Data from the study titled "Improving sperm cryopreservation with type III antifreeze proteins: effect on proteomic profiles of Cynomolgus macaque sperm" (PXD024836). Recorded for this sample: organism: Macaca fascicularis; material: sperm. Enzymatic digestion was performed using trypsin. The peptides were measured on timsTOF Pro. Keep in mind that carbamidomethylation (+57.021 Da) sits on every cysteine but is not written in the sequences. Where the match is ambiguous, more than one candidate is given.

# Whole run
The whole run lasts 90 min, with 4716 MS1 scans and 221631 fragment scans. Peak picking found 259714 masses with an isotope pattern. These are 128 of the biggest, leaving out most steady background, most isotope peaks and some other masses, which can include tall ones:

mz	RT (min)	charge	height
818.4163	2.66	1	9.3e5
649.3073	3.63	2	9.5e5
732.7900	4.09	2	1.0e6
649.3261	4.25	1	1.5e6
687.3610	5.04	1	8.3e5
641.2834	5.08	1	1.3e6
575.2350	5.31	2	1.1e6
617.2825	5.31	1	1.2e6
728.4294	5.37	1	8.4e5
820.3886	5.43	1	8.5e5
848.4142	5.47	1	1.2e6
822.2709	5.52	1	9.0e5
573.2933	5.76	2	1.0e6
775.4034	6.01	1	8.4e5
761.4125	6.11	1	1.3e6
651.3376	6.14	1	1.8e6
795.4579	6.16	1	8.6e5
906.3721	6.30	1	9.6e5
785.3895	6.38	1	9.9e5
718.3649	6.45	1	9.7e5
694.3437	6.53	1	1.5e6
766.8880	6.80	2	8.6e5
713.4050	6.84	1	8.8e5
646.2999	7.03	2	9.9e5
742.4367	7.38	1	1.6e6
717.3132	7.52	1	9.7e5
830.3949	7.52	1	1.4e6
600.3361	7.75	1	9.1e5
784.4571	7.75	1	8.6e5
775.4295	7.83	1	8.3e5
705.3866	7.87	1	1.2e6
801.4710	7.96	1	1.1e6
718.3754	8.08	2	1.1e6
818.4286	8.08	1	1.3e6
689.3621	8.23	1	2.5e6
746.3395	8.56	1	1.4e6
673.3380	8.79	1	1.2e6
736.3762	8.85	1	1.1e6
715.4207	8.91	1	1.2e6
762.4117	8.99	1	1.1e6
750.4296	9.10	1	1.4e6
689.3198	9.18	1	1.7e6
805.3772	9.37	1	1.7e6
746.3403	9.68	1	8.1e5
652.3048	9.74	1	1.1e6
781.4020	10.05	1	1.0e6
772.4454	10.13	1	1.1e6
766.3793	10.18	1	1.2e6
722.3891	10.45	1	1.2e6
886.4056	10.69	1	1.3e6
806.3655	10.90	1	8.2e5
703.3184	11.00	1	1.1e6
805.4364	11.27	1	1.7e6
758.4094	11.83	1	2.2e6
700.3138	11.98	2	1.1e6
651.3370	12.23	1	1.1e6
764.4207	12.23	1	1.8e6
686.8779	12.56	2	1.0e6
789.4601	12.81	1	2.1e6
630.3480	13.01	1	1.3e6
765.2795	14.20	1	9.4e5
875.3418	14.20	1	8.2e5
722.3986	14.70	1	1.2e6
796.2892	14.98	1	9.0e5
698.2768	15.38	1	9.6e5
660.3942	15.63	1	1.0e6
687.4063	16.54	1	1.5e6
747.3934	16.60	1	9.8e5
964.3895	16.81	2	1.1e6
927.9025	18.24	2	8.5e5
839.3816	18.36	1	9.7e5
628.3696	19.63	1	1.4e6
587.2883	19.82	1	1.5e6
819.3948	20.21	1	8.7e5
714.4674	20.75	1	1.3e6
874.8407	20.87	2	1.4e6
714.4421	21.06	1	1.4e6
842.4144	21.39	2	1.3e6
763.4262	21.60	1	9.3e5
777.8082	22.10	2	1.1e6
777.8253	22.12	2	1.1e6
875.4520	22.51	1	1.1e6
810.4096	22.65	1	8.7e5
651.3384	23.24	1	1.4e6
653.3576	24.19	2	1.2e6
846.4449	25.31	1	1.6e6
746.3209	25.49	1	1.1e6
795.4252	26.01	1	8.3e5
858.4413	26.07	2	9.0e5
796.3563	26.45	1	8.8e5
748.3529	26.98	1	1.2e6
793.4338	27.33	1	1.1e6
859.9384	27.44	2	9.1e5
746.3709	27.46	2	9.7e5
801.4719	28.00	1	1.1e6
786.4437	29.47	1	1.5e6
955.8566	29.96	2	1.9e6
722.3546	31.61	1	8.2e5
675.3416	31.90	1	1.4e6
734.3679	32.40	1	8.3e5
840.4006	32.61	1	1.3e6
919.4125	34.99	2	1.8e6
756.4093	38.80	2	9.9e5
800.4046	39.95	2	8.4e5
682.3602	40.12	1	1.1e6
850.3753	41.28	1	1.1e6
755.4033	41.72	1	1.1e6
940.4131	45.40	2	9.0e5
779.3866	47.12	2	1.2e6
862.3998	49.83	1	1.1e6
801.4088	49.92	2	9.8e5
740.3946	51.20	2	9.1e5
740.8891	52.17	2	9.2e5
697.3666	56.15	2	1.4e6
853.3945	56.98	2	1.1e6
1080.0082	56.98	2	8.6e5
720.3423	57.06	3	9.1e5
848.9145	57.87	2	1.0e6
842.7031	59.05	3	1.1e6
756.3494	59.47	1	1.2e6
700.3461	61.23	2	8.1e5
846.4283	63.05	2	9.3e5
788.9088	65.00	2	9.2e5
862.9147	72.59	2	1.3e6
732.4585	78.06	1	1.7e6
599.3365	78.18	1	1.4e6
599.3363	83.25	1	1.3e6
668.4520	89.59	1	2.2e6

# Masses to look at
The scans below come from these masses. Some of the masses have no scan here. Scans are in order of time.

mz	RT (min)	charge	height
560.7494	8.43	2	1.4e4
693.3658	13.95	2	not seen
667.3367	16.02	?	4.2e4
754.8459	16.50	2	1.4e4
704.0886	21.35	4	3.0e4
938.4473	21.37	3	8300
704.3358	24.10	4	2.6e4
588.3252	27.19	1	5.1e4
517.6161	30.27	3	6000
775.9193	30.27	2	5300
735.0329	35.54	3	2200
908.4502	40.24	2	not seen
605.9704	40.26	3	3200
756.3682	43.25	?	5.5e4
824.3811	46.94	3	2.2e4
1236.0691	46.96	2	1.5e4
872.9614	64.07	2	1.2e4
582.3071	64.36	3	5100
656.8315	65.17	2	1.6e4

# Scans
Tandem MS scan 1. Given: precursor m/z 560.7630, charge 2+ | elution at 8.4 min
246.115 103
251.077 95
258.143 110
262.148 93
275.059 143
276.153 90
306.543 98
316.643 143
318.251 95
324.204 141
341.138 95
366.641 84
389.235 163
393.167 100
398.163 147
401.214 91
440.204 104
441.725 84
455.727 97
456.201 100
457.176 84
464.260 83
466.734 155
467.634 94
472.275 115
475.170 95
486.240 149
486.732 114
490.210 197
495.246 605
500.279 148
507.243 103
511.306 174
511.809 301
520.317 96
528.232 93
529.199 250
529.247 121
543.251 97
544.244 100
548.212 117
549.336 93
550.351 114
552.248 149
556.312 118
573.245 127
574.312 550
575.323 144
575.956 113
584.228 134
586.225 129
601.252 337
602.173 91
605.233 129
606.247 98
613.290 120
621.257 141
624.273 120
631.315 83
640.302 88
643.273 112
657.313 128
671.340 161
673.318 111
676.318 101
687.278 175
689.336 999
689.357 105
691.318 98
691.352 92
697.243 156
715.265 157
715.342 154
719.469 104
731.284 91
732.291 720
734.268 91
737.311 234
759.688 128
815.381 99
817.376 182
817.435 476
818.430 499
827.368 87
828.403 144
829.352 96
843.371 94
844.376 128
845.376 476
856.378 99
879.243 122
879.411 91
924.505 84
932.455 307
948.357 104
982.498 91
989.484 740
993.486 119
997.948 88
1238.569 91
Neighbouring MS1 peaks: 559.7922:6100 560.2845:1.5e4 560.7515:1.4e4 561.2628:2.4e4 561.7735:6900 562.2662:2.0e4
Fragment assignments: y(2) = 276.15 | y(3) = 389.24 | y(5) = 574.31 | y(6) = 689.34 | y(7) = 817.44 | y(8) = 932.46 | y(8)^2+ = 466.73 | y(9) = 989.48 | y(9)^2+ = 495.25 | b(7) = 732.29 | b(8) = 845.38 | y(2)-18 = 258.14 | y(5)-18 = 556.31 | y(6)-18 = 671.34 | y(9)-18^2+ = 486.24 | y(9)-17^2+ = 486.73 | b(5)-18 = 529.20 | b(6)-18 = 586.23 | b(7)-17 = 715.27 | b(8)-18 = 827.37 | a(8) = 817.38 | precursor-17^2+ = 552.25
Call: MGDKDGQLEK
Chance of being right: 99%
Lower-ranked matches: none in contention

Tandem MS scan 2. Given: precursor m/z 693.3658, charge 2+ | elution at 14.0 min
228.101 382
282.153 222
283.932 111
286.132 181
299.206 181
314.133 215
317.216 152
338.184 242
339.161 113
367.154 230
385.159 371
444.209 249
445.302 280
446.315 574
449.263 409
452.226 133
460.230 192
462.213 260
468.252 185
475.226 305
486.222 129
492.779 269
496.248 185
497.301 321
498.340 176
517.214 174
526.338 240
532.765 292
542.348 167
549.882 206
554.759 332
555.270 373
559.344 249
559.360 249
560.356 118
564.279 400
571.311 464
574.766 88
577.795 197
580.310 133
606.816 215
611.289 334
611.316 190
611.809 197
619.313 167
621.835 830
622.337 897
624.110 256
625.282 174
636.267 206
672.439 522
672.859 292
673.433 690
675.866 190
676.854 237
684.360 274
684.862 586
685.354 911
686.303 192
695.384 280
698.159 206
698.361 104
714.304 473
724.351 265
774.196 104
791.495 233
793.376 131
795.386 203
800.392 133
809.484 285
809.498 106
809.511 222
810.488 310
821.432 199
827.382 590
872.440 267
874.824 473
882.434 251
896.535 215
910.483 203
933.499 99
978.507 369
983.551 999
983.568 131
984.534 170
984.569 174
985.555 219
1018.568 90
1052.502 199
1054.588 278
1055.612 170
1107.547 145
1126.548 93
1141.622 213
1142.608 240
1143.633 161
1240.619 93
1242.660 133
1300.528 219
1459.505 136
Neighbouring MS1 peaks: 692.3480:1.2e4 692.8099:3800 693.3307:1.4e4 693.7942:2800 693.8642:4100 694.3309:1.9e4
Fragment assignments: y(3) = 317.22 | y(5) = 559.36 | y(6) = 672.44 | y(7) = 809.50 | y(8) = 896.54 | y(9) = 983.57 | y(10) = 1054.59 | y(11) = 1141.62 | y(11)^2+ = 571.31 | y(12) = 1242.66 | y(12)^2+ = 621.84 | b(7) = 714.30 | b(8) = 827.38 | b(11) = 1126.55 | y(3)-18 = 299.21 | b(3)-18 = 314.13 | b(9)-18^2+ = 462.21 | b(10)-17 = 1052.50 | b(11)-17^2+ = 555.27 | b(12)-18^2+ = 611.32 | b(12)-17^2+ = 611.81 | a(7) = 686.30 | precursor-18^2+ = 684.36 | precursor-17^2+ = 684.86 | internal SHL = 338.18 | internal SHLN = 452.23 | y(12)^2+ M+1 = 622.34
Call: [+42.0106]-TTSASSHLNKGIK
Chance of being right: 99%
Lower-ranked matches: none in contention

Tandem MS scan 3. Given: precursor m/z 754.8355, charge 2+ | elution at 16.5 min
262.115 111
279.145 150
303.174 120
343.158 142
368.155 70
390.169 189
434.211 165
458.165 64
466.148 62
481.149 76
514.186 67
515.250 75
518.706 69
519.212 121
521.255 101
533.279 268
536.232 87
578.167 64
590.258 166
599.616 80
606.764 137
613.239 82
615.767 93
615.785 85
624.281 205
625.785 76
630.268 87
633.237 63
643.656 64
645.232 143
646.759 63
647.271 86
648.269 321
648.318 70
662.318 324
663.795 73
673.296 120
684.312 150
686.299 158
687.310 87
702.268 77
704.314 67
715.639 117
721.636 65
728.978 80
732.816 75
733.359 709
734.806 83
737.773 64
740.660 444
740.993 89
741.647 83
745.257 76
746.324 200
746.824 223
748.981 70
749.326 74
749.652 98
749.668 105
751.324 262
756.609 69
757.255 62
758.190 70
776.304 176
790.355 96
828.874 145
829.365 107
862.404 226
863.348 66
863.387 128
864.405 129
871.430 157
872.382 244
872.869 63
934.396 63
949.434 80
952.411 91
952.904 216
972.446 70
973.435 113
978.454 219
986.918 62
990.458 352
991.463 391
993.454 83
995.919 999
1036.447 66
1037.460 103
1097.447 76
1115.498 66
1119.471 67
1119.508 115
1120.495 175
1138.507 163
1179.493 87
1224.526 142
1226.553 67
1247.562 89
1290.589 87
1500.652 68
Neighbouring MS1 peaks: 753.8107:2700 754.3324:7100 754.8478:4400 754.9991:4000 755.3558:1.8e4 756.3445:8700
Fragment assignments: y(2) = 303.17 | y(3) = 434.21 | y(4) = 533.28 | y(5) = 662.32 | y(6) = 733.36 | y(7) = 862.40 | y(8) = 990.46 | y(9) = 1119.51 | y(10) = 1247.56 | y(10)^2+ = 624.28 | b(2) = 262.12 | b(3) = 390.17 | b(4) = 519.21 | b(5) = 647.27 | b(6) = 776.30 | y(8)-18 = 972.45 | y(8)-17 = 973.44 | y(10)-17^2+ = 615.77 | precursor-17^2+ = 746.32 | precursor-17^2+ M+1 = 746.82 | y(8) M+1 = 991.46
Call: FNQEQEAEVMQR
Chance of being right: 99%
Lower-ranked matches: none in contention

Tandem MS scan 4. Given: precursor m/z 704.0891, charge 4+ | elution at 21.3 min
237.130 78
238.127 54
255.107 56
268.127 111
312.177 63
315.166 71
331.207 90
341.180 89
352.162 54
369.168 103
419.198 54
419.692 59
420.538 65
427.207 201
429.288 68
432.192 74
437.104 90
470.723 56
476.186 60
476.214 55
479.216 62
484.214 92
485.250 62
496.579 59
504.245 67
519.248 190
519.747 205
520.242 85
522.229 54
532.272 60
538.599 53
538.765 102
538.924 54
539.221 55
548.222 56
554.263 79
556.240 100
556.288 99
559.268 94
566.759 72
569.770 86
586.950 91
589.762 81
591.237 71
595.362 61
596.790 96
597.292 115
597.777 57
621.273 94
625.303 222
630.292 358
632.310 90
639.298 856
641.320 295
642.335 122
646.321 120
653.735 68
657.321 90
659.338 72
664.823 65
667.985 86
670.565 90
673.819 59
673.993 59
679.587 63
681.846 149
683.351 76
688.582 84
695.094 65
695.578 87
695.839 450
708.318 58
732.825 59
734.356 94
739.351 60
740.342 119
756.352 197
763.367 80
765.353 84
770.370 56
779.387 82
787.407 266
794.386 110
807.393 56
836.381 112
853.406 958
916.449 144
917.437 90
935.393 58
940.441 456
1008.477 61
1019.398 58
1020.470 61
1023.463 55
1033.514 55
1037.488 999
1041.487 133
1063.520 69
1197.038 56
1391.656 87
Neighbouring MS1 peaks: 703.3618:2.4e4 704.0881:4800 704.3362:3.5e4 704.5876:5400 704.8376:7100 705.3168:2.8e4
Fragment assignments: y(2) = 312.18 | y(5) = 641.32 | y(6) = 756.35 | y(7) = 853.41 | y(7)^2+ = 427.21 | y(8) = 940.44 | y(8)^2+ = 470.72 | y(9) = 1037.49 | y(9)^2+ = 519.25 | y(10)^2+ = 569.77 | y(19)^3+ = 673.99 | b(2) = 237.13 | b(4) = 485.25 | b(5) = 556.29 | b(6) = 657.32 | b(7) = 794.39 | b(10)^2+ = 538.77 | b(12)^2+ = 639.30 | b(13)^2+ = 695.84 | b(14)^3+ = 496.58 | b(16)^3+ = 559.27 | b(18)^3+ = 625.30 | y(7)-17 = 836.38 | y(9)-17 = 1020.47 | y(17)-18^2+ = 917.44 | b(12)-18^2+ = 630.29 | internal SNI = 315.17 | internal PANSNI = 597.29 | y(9)^2+ M+1 = 519.75
Call: VHFTATHPANSNIPSTTPSPDSELHR
Chance of being right: 99%
Lower-ranked matches: none in contention

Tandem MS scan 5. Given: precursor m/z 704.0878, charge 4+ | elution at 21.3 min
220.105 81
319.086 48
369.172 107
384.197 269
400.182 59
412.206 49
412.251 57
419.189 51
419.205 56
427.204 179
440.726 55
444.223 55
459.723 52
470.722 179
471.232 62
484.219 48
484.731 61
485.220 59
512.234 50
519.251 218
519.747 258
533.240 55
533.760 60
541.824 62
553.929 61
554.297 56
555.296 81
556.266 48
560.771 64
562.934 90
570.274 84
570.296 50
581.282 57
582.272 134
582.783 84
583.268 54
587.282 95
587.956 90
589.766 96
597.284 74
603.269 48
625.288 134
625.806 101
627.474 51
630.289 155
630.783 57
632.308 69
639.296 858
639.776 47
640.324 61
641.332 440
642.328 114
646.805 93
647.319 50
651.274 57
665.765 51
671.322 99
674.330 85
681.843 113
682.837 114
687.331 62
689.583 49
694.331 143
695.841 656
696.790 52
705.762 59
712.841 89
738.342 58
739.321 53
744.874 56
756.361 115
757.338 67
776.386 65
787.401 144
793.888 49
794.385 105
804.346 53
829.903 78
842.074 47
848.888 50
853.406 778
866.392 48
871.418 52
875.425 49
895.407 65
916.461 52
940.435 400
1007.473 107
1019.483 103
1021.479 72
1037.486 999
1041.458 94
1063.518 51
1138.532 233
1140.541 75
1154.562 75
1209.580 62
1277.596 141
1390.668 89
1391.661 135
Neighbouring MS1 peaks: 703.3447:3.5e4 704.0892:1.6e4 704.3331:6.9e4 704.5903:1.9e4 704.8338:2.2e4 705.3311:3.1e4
Same precursor as scan 4 and at about the same time. Recurring here: scan 4's y(5), y(6), y(7), y(7)^2+, y(8), y(8)^2+, y(9) and y(9)^2+.
Fragment assignments: y(4) = 554.30 | y(5) = 641.33 | y(6) = 756.36 | y(7) = 853.41 | y(7)^2+ = 427.20 | y(8) = 940.44 | y(8)^2+ = 470.72 | y(9) = 1037.49 | y(9)^2+ = 519.25 | y(10) = 1138.53 | b(3) = 384.20 | b(7) = 794.39 | b(11)^2+ = 582.27 | b(12) = 1277.60 | b(12)^2+ = 639.30 | b(13) = 1390.67 | b(13)^2+ = 695.84 | y(6)-18 = 738.34 | y(6)-17 = 739.32 | y(9)-18 = 1019.48 | y(10)-18^2+ = 560.77 | b(12)-18^2+ = 630.29 | b(12)-17^2+ = 630.78 | b(13)-17^2+ = 687.33 | y(9)^2+ M+1 = 519.75 | b(13) M+1 = 1391.66
Call: VHFTATHPANSNIPSTTPSPDSELHR
Chance of being right: 90%
Lower-ranked matches: none in contention

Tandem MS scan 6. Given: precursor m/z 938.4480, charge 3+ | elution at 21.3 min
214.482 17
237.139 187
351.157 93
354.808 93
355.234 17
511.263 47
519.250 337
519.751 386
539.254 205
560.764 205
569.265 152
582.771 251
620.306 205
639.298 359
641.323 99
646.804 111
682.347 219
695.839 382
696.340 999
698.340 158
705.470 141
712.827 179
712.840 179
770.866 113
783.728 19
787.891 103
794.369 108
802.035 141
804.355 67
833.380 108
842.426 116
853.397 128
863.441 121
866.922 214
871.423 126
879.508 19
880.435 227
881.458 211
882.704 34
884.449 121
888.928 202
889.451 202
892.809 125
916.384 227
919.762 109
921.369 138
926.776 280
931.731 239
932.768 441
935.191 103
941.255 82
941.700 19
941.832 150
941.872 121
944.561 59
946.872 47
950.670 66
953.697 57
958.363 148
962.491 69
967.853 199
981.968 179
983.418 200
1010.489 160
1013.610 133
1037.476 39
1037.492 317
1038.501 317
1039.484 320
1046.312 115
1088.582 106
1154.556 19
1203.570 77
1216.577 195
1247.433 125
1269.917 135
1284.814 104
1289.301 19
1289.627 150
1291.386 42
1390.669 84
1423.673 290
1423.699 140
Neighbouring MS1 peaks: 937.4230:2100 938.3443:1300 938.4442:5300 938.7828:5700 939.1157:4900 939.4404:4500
Same neutral mass as scan 5, at another charge and at about the same time. The peaks in common include that scan's b(12)^2+, b(13), b(13)^2+, y(5), y(7), y(9) and y(9)^2+.
Fragment assignments: y(5) = 641.32 | y(7) = 853.40 | y(9) = 1037.49 | y(9)^2+ = 519.25 | y(11)^2+ = 620.31 | y(13) = 1423.67 | y(19)^2+ = 1010.49 | b(2) = 237.14 | b(9) = 962.49 | b(12)^2+ = 639.30 | b(13) = 1390.67 | b(13)^2+ = 695.84 | b(15)^2+ = 787.89 | b(17)^2+ = 888.93 | y(10)-18^2+ = 560.76 | b(17)-17^2+ = 880.44 | precursor-17^3+ = 932.77 | y(9)^2+ M+1 = 519.75 | y(9) M+1 = 1038.50
Call: VHFTATHPANSNIPSTTPSPDSELHR
Chance of being right: 90%
Lower-ranked matches: none in contention

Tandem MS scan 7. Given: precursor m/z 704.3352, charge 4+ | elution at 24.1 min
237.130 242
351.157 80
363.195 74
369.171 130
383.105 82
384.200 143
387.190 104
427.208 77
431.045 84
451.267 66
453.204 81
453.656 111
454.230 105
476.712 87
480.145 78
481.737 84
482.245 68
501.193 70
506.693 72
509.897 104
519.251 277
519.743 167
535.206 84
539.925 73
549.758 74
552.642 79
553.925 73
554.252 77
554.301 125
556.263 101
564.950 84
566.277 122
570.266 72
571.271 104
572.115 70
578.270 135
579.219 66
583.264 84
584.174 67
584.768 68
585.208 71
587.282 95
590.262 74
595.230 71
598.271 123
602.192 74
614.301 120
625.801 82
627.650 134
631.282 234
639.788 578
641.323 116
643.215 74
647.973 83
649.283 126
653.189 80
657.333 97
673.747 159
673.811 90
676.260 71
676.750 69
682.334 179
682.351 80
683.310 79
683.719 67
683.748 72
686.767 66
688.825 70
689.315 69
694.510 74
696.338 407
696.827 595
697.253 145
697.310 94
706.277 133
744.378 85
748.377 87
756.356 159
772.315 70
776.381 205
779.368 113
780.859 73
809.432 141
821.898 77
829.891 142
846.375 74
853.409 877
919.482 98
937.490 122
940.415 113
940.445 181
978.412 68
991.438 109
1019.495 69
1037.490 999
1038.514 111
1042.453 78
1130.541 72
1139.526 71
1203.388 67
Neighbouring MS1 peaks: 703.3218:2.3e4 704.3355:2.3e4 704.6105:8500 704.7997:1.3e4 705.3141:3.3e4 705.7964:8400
Against scan 4, the neutral mass is about 0.98 Da heavier. Recurring here: scan 4's b(6), y(5), y(6), y(7), y(7)^2+, y(8), y(9) and y(9)^2+. Moved by the same mass, divided by the ion's charge: scan 4's b(12)^2+ to 639.79, b(13)^2+ to 696.34.
Fragment assignments: y(4) = 554.30 | y(5) = 641.32 | y(6) = 756.36 | y(7) = 853.41 | y(7)^2+ = 427.21 | y(8) = 940.45 | y(9) = 1037.49 | y(9)^2+ = 519.25 | b(2) = 237.13 | b(3) = 384.20 | b(6) = 657.33 | b(9)^2+ = 481.74 | b(12)^2+ = 639.79 | b(13)^2+ = 696.34 | y(9)-18 = 1019.50 | b(7)-18 = 776.38 | b(12)-17^2+ = 631.28 | b(15)-18^2+ = 779.37 | b(16)-18^2+ = 829.89 | internal PSTTPS = 571.27
Call: VHFTATHPANSN[+0.9840]IPSTTPSPDSELHR
Chance of being right: 55%
Lower-ranked matches: VHFTATHPAN[+0.9840]SNIPSTTPSPDSELHR (35%)
These differ only in where the modification sits.

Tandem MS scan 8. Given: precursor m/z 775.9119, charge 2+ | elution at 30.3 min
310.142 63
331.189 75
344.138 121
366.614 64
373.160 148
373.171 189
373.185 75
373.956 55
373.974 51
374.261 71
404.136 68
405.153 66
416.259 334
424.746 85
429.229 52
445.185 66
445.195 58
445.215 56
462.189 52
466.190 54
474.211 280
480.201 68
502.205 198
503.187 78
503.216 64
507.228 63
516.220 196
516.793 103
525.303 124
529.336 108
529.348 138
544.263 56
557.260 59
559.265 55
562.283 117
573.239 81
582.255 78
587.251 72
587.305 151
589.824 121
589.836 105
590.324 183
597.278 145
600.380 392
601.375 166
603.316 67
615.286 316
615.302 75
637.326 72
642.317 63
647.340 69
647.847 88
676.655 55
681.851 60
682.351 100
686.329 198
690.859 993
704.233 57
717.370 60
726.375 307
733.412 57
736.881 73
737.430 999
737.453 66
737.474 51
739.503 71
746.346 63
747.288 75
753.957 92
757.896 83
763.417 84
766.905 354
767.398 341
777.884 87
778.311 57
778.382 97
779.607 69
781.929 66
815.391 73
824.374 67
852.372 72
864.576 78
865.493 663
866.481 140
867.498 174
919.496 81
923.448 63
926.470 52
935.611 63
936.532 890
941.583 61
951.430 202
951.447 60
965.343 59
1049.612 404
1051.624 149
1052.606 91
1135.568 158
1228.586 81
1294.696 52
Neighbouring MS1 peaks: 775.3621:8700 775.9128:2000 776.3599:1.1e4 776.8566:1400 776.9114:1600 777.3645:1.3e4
Fragment assignments: y(3) = 416.26 | y(4) = 529.35 | y(5) = 600.38 | y(6) = 737.43 | y(7) = 865.49 | y(8) = 936.53 | y(9) = 1049.61 | y(9)^2+ = 525.30 | y(10)^2+ = 589.84 | y(11)^2+ = 647.34 | y(12)^2+ = 690.86 | y(13)^2+ = 726.38 | b(4) = 373.17 | b(5) = 502.21 | b(6) = 615.30 | b(7) = 686.33 | b(9) = 951.45 | b(11) = 1135.57 | y(7)-17^2+ = 424.75 | y(8)-17 = 919.50 | y(9)-17^2+ = 516.79 | y(12)-18^2+ = 681.85 | y(12)-17^2+ = 682.35 | y(13)-18^2+ = 717.37 | b(6)-18 = 597.28 | a(9) = 923.45 | precursor-18^2+ = 766.91 | precursor-17^2+ = 767.40 | y(11)^2+ M+1 = 647.85
Call: VASDEIAQHALQLR
Chance of being right: 99%
Lower-ranked matches: none in contention

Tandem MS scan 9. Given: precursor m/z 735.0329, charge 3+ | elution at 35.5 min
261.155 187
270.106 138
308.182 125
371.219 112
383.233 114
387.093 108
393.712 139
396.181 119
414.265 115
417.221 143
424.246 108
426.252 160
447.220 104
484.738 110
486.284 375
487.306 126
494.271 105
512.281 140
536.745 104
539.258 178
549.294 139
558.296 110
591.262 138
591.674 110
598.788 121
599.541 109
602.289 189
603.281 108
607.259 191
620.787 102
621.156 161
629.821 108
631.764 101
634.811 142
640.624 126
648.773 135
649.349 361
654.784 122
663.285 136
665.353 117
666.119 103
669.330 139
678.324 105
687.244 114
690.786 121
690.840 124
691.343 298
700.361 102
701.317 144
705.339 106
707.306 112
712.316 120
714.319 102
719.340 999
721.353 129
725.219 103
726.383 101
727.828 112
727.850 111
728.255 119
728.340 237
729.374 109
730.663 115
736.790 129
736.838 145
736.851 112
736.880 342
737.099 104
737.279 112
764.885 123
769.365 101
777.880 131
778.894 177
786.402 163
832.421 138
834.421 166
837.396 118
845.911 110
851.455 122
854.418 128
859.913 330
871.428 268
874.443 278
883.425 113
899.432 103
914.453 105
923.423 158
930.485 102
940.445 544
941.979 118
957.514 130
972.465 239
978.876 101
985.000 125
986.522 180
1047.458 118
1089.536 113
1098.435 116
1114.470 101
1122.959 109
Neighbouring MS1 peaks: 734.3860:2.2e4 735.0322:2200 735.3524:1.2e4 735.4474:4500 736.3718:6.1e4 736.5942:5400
Fragment assignments: y(4) = 486.28 | y(5) = 649.35 | y(6) = 786.40 | y(6)^2+ = 393.71 | y(8) = 986.52 | y(17)^2+ = 985.00 | b(7) = 719.34 | b(8) = 832.42 | b(10) = 1089.54 | b(14)^2+ = 777.88 | b(17)^2+ = 972.47 | y(3)-18 = 371.22 | b(7)-18 = 701.32 | b(10)-17^2+ = 536.75 | b(13)-18^2+ = 700.36 | b(14)-17^2+ = 769.37 | b(16)-17^2+ = 899.43 | a(7) = 691.34 | precursor-17^3+ = 729.37
Call: HPST[-18.0106]SNLLQEQISHYPEIK
Chance of being right: 35%
Lower-ranked matches: HPS[-18.0106]TSNLLQEQISHYPEIK (25%); HPSTS[-18.0106]NLLQEQISHYPEIK (25%)
These differ only in where the modification sits.

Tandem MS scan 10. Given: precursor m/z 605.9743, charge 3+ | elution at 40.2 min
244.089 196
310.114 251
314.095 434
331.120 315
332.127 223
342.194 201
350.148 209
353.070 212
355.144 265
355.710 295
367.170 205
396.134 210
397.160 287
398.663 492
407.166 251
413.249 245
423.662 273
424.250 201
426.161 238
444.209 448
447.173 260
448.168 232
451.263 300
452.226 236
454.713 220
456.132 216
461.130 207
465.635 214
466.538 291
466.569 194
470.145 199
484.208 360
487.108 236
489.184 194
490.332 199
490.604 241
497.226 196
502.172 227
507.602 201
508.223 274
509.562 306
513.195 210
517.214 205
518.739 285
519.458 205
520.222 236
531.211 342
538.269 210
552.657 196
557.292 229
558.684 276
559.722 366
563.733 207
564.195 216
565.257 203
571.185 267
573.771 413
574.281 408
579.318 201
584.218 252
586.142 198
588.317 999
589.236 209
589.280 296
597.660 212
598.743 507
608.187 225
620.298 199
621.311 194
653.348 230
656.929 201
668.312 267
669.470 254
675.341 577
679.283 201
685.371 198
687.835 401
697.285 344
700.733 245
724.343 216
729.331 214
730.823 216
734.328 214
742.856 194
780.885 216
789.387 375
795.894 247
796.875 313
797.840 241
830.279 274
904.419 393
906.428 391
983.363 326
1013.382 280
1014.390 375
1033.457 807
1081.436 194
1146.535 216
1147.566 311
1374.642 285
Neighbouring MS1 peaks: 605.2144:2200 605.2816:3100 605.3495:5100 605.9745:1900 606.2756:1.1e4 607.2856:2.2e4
Fragment assignments: y(3) = 451.26 | y(4) = 588.32 | y(5) = 675.34 | y(6) = 789.39 | y(7) = 904.42 | y(8) = 1033.46 | y(9) = 1146.54 | y(9)^2+ = 573.77 | y(11) = 1374.64 | y(11)^2+ = 687.84 | b(5) = 557.29 | y(7)-17^2+ = 444.21 | y(8)-18^2+ = 508.22 | y(9)-17^2+ = 565.26 | y(10)-18^2+ = 621.31 | y(12)-18^2+ = 742.86 | b(4)-18 = 424.25 | b(6)-17 = 653.35 | internal SQD = 331.12
Call: ILSQDLLEDNSHLYR
Chance of being right: 99%
Lower-ranked matches: none in contention

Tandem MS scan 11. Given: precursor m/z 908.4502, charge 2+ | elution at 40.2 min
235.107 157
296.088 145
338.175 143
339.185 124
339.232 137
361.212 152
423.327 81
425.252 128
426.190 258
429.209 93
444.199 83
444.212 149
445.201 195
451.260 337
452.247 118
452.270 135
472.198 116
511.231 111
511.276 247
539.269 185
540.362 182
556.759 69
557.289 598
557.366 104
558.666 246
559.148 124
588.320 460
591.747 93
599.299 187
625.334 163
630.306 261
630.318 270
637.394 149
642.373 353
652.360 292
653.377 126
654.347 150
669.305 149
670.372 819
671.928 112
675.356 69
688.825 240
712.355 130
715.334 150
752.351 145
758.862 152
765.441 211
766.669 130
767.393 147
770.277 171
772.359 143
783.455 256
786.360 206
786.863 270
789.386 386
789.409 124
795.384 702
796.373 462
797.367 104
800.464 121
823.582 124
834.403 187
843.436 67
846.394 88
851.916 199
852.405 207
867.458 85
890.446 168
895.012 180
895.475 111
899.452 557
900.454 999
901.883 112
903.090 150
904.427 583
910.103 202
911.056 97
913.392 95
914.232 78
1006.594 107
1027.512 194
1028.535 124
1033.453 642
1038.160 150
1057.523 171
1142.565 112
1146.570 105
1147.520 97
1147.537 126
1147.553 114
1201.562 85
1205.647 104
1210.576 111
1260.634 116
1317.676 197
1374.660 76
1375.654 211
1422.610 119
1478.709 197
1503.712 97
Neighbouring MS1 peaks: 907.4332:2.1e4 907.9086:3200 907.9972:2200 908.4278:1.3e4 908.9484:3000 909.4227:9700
Same neutral mass as scan 10, at another charge and at about the same time. Shared peaks include that scan's b(5), y(3), y(4), y(5), y(7), y(8) and y(11).
Fragment assignments: y(2) = 338.18 | y(3) = 451.26 | y(4) = 588.32 | y(5) = 675.36 | y(6) = 789.41 | y(7) = 904.43 | y(8) = 1033.45 | y(9) = 1146.57 | y(10)^2+ = 630.32 | y(11) = 1374.66 | y(13)^2+ = 795.38 | y(14)^2+ = 851.92 | b(5) = 557.29 | b(6) = 670.37 | b(7) = 783.46 | b(9) = 1027.51 | b(13) = 1478.71 | y(6)-17 = 772.36 | y(7)-17^2+ = 444.20 | y(13)-18^2+ = 786.36 | y(13)-17^2+ = 786.86 | b(5)-18 = 539.27 | b(6)-18 = 652.36 | b(7)-18 = 765.44 | b(8)-17 = 895.48 | b(11)-18 = 1210.58 | a(6) = 642.37 | precursor-18^2+ = 899.45 | internal LEDN = 472.20
Call: ILSQDLLEDNSHLYR
Chance of being right: 99%
Lower-ranked matches: none in contention

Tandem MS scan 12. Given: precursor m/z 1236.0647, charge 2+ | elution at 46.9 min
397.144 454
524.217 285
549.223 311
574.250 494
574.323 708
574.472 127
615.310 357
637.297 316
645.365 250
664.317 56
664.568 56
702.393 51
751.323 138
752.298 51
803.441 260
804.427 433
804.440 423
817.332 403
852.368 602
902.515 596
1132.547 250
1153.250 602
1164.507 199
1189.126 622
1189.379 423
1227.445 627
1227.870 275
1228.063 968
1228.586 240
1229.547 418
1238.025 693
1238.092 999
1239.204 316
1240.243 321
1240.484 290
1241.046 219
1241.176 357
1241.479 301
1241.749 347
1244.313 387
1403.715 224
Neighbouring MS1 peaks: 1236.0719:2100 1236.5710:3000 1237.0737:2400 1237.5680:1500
Fragment assignments: y(6) = 574.32 | y(7) = 645.37 | y(8) = 702.39 | y(9) = 803.44 | y(10) = 902.52 | y(12) = 1132.55 | y(15) = 1403.72 | b(7) = 751.32 | b(8) = 852.37
Call: YGTSNLDTSEGTLDDVTGAGAASLR
Chance of being right: 90%
Lower-ranked matches: none in contention

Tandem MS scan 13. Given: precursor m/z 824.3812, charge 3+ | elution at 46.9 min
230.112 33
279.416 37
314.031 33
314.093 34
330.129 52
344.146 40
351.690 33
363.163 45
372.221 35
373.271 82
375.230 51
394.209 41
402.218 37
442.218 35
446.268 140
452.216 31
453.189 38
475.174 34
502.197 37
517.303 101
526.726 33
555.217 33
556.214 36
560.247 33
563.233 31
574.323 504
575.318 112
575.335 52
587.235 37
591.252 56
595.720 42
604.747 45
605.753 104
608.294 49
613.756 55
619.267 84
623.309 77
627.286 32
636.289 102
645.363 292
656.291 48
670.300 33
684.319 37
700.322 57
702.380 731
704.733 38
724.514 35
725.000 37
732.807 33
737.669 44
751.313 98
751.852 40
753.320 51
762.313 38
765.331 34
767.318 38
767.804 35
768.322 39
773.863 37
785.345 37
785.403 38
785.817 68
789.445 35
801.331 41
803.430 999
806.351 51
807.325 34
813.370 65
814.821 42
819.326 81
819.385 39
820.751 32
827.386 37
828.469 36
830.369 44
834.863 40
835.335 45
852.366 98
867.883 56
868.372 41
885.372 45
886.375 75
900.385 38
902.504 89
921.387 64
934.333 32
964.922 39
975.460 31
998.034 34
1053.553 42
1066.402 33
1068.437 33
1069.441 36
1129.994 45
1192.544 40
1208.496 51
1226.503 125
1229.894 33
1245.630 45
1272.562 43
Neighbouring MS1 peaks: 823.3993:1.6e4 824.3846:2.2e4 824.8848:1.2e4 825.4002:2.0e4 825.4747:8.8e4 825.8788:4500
The same neutral mass as scan 12, at another charge and at about the same time. Shared peaks include scan 12's b(7), b(8), y(6), y(7), y(8), y(9) and y(10).
Fragment assignments: y(3) = 375.23 | y(4) = 446.27 | y(5) = 517.30 | y(6) = 574.32 | y(7) = 645.36 | y(8) = 702.38 | y(8)^2+ = 351.69 | y(9) = 803.43 | y(9)^2+ = 402.22 | y(10) = 902.50 | y(13) = 1245.63 | y(13)^2+ = 623.31 | b(6) = 636.29 | b(7) = 751.31 | b(8) = 852.37 | b(10) = 1068.44 | b(12) = 1226.50 | b(6)-17 = 619.27 | b(8)-17 = 835.34 | b(9)-18 = 921.39 | b(12)-18 = 1208.50 | a(6) = 608.29 | internal TGA = 230.11 | b(10) M+1 = 1069.44
Call: YGTSNLDTSEGTLDDVTGAGAASLR
Chance of being right: 99%
Lower-ranked matches: none in contention

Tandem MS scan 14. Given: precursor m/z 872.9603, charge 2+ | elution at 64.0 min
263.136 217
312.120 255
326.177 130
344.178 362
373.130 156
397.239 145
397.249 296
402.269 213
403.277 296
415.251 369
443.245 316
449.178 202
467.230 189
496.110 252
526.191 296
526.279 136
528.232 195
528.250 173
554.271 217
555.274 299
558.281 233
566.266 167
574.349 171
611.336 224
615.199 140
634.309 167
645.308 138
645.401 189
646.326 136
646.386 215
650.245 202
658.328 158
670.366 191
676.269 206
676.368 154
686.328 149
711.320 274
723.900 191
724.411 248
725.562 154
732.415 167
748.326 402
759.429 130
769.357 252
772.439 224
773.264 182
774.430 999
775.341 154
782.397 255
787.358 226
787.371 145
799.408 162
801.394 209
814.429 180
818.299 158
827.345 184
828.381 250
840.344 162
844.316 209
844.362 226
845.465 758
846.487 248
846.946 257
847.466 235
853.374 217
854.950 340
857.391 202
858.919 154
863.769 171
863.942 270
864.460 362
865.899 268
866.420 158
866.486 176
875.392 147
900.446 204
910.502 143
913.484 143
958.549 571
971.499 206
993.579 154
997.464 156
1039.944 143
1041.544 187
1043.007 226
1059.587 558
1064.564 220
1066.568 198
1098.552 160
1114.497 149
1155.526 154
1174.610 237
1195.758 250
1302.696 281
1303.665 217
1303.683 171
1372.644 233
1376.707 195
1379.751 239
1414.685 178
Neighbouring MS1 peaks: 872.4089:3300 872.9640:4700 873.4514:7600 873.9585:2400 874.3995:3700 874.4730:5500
Fragment assignments: y(4) = 402.27 | y(6) = 574.35 | y(8) = 774.43 | y(9) = 845.47 | y(10) = 958.55 | y(11) = 1059.59 | y(13) = 1302.70 | b(3) = 344.18 | b(4) = 443.25 | b(6) = 686.33 | b(7) = 787.37 | b(8) = 900.45 | b(9) = 971.50 | b(14) = 1414.69 | b(5)-18 = 554.27 | b(7)-18 = 769.36 | a(4) = 415.25 | precursor-18^2+ = 863.94 | precursor-17^2+ = 864.46
Call: ETLVENTIAEATAAAIK
Chance of being right: 98%
Lower-ranked matches: none in contention

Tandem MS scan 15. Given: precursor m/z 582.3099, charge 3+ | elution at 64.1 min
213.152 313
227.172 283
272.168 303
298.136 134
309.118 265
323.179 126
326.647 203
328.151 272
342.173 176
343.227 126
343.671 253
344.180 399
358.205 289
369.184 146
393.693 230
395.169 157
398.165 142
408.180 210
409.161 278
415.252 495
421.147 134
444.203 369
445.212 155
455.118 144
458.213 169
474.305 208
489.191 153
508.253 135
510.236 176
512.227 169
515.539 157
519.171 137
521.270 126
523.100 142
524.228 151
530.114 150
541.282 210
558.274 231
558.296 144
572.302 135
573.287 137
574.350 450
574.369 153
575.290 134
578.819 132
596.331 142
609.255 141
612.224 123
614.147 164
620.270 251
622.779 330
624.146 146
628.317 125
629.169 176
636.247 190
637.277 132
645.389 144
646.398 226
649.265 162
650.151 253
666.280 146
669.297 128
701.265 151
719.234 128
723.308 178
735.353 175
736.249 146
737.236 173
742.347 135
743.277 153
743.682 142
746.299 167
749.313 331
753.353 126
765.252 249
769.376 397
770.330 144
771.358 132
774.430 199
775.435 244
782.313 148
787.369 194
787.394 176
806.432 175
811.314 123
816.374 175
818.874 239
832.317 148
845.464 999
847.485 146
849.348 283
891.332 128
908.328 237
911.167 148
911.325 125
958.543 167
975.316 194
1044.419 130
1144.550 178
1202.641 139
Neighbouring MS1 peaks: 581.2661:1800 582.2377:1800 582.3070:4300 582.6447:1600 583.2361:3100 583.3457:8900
The same neutral mass as scan 14, in a different charge state and at about the same time. Recurring here: scan 14's b(3), y(6), y(8), y(9) and y(10).
Fragment assignments: y(6) = 574.35 | y(7) = 645.39 | y(8) = 774.43 | y(9) = 845.46 | y(10) = 958.54 | b(3) = 344.18 | b(5) = 572.30 | b(7) = 787.39 | y(12)-17^2+ = 578.82 | b(6)-17 = 669.30 | b(7)-18 = 769.38
Call: ETLVENTIAEATAAAIK
Chance of being right: 90%
Lower-ranked matches: none in contention

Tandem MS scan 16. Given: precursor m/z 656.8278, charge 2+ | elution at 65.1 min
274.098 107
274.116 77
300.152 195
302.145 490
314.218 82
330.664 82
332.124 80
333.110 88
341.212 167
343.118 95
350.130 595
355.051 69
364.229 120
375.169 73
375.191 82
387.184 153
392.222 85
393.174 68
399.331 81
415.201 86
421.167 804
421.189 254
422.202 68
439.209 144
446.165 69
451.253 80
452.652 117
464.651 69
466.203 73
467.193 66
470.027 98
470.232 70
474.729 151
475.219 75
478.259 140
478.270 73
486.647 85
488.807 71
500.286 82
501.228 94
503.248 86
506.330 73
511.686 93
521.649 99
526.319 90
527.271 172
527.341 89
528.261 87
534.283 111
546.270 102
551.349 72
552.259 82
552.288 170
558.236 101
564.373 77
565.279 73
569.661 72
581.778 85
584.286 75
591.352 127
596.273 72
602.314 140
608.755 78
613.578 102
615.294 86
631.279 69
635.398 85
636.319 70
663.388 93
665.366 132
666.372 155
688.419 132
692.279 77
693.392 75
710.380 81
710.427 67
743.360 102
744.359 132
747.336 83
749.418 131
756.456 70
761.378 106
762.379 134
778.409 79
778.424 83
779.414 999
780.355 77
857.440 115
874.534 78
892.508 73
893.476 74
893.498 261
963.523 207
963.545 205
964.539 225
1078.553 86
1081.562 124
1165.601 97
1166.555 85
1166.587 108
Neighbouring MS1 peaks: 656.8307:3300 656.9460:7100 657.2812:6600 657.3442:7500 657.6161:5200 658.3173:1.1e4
Fragment assignments: y(2) = 302.15 | y(3) = 439.21 | y(4) = 552.29 | y(5) = 665.37 | y(6) = 779.41 | y(7) = 892.51 | y(8) = 963.55 | y(9) = 1078.55 | y(10) = 1165.60 | b(3) = 350.13 | b(4) = 421.17 | b(7) = 761.38 | y(6)-17 = 762.38 | b(3)-18 = 332.12 | b(6)-17 = 631.28 | b(7)-18 = 743.36 | b(7)-17 = 744.36 | b(8)-17 = 857.44 | b(10)-17^2+ = 546.27 | a(4) = 393.17 | internal DAI = 300.15 | internal LIH = 364.23 | internal SDAI = 387.18 | internal NLIH = 478.27
Call: FSDAINLIHPW
Chance of being right: 99%
Lower-ranked matches: none in contention

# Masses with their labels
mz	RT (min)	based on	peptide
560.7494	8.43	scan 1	MGDKDGQLEK
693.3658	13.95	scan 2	[+42.0106]-TTSASSHLNKGIK
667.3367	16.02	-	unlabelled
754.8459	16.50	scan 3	FNQEQEAEVMQR
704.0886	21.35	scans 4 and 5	VHFTATHPANSNIPSTTPSPDSELHR
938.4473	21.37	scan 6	VHFTATHPANSNIPSTTPSPDSELHR
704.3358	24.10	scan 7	VHFTATHPANSN[+0.9840]IPSTTPSPDSELHR (site uncertain)
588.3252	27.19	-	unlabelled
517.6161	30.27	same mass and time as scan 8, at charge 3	VASDEIAQHALQLR
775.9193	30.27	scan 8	VASDEIAQHALQLR
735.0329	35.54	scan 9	HPST[-18.0106]SNLLQEQISHYPEIK (site uncertain)
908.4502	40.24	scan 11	ILSQDLLEDNSHLYR
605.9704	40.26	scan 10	ILSQDLLEDNSHLYR
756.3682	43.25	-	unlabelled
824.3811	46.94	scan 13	YGTSNLDTSEGTLDDVTGAGAASLR
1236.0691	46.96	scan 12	YGTSNLDTSEGTLDDVTGAGAASLR
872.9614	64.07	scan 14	ETLVENTIAEATAAAIK
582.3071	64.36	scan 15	ETLVENTIAEATAAAIK
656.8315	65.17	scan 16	FSDAINLIHPW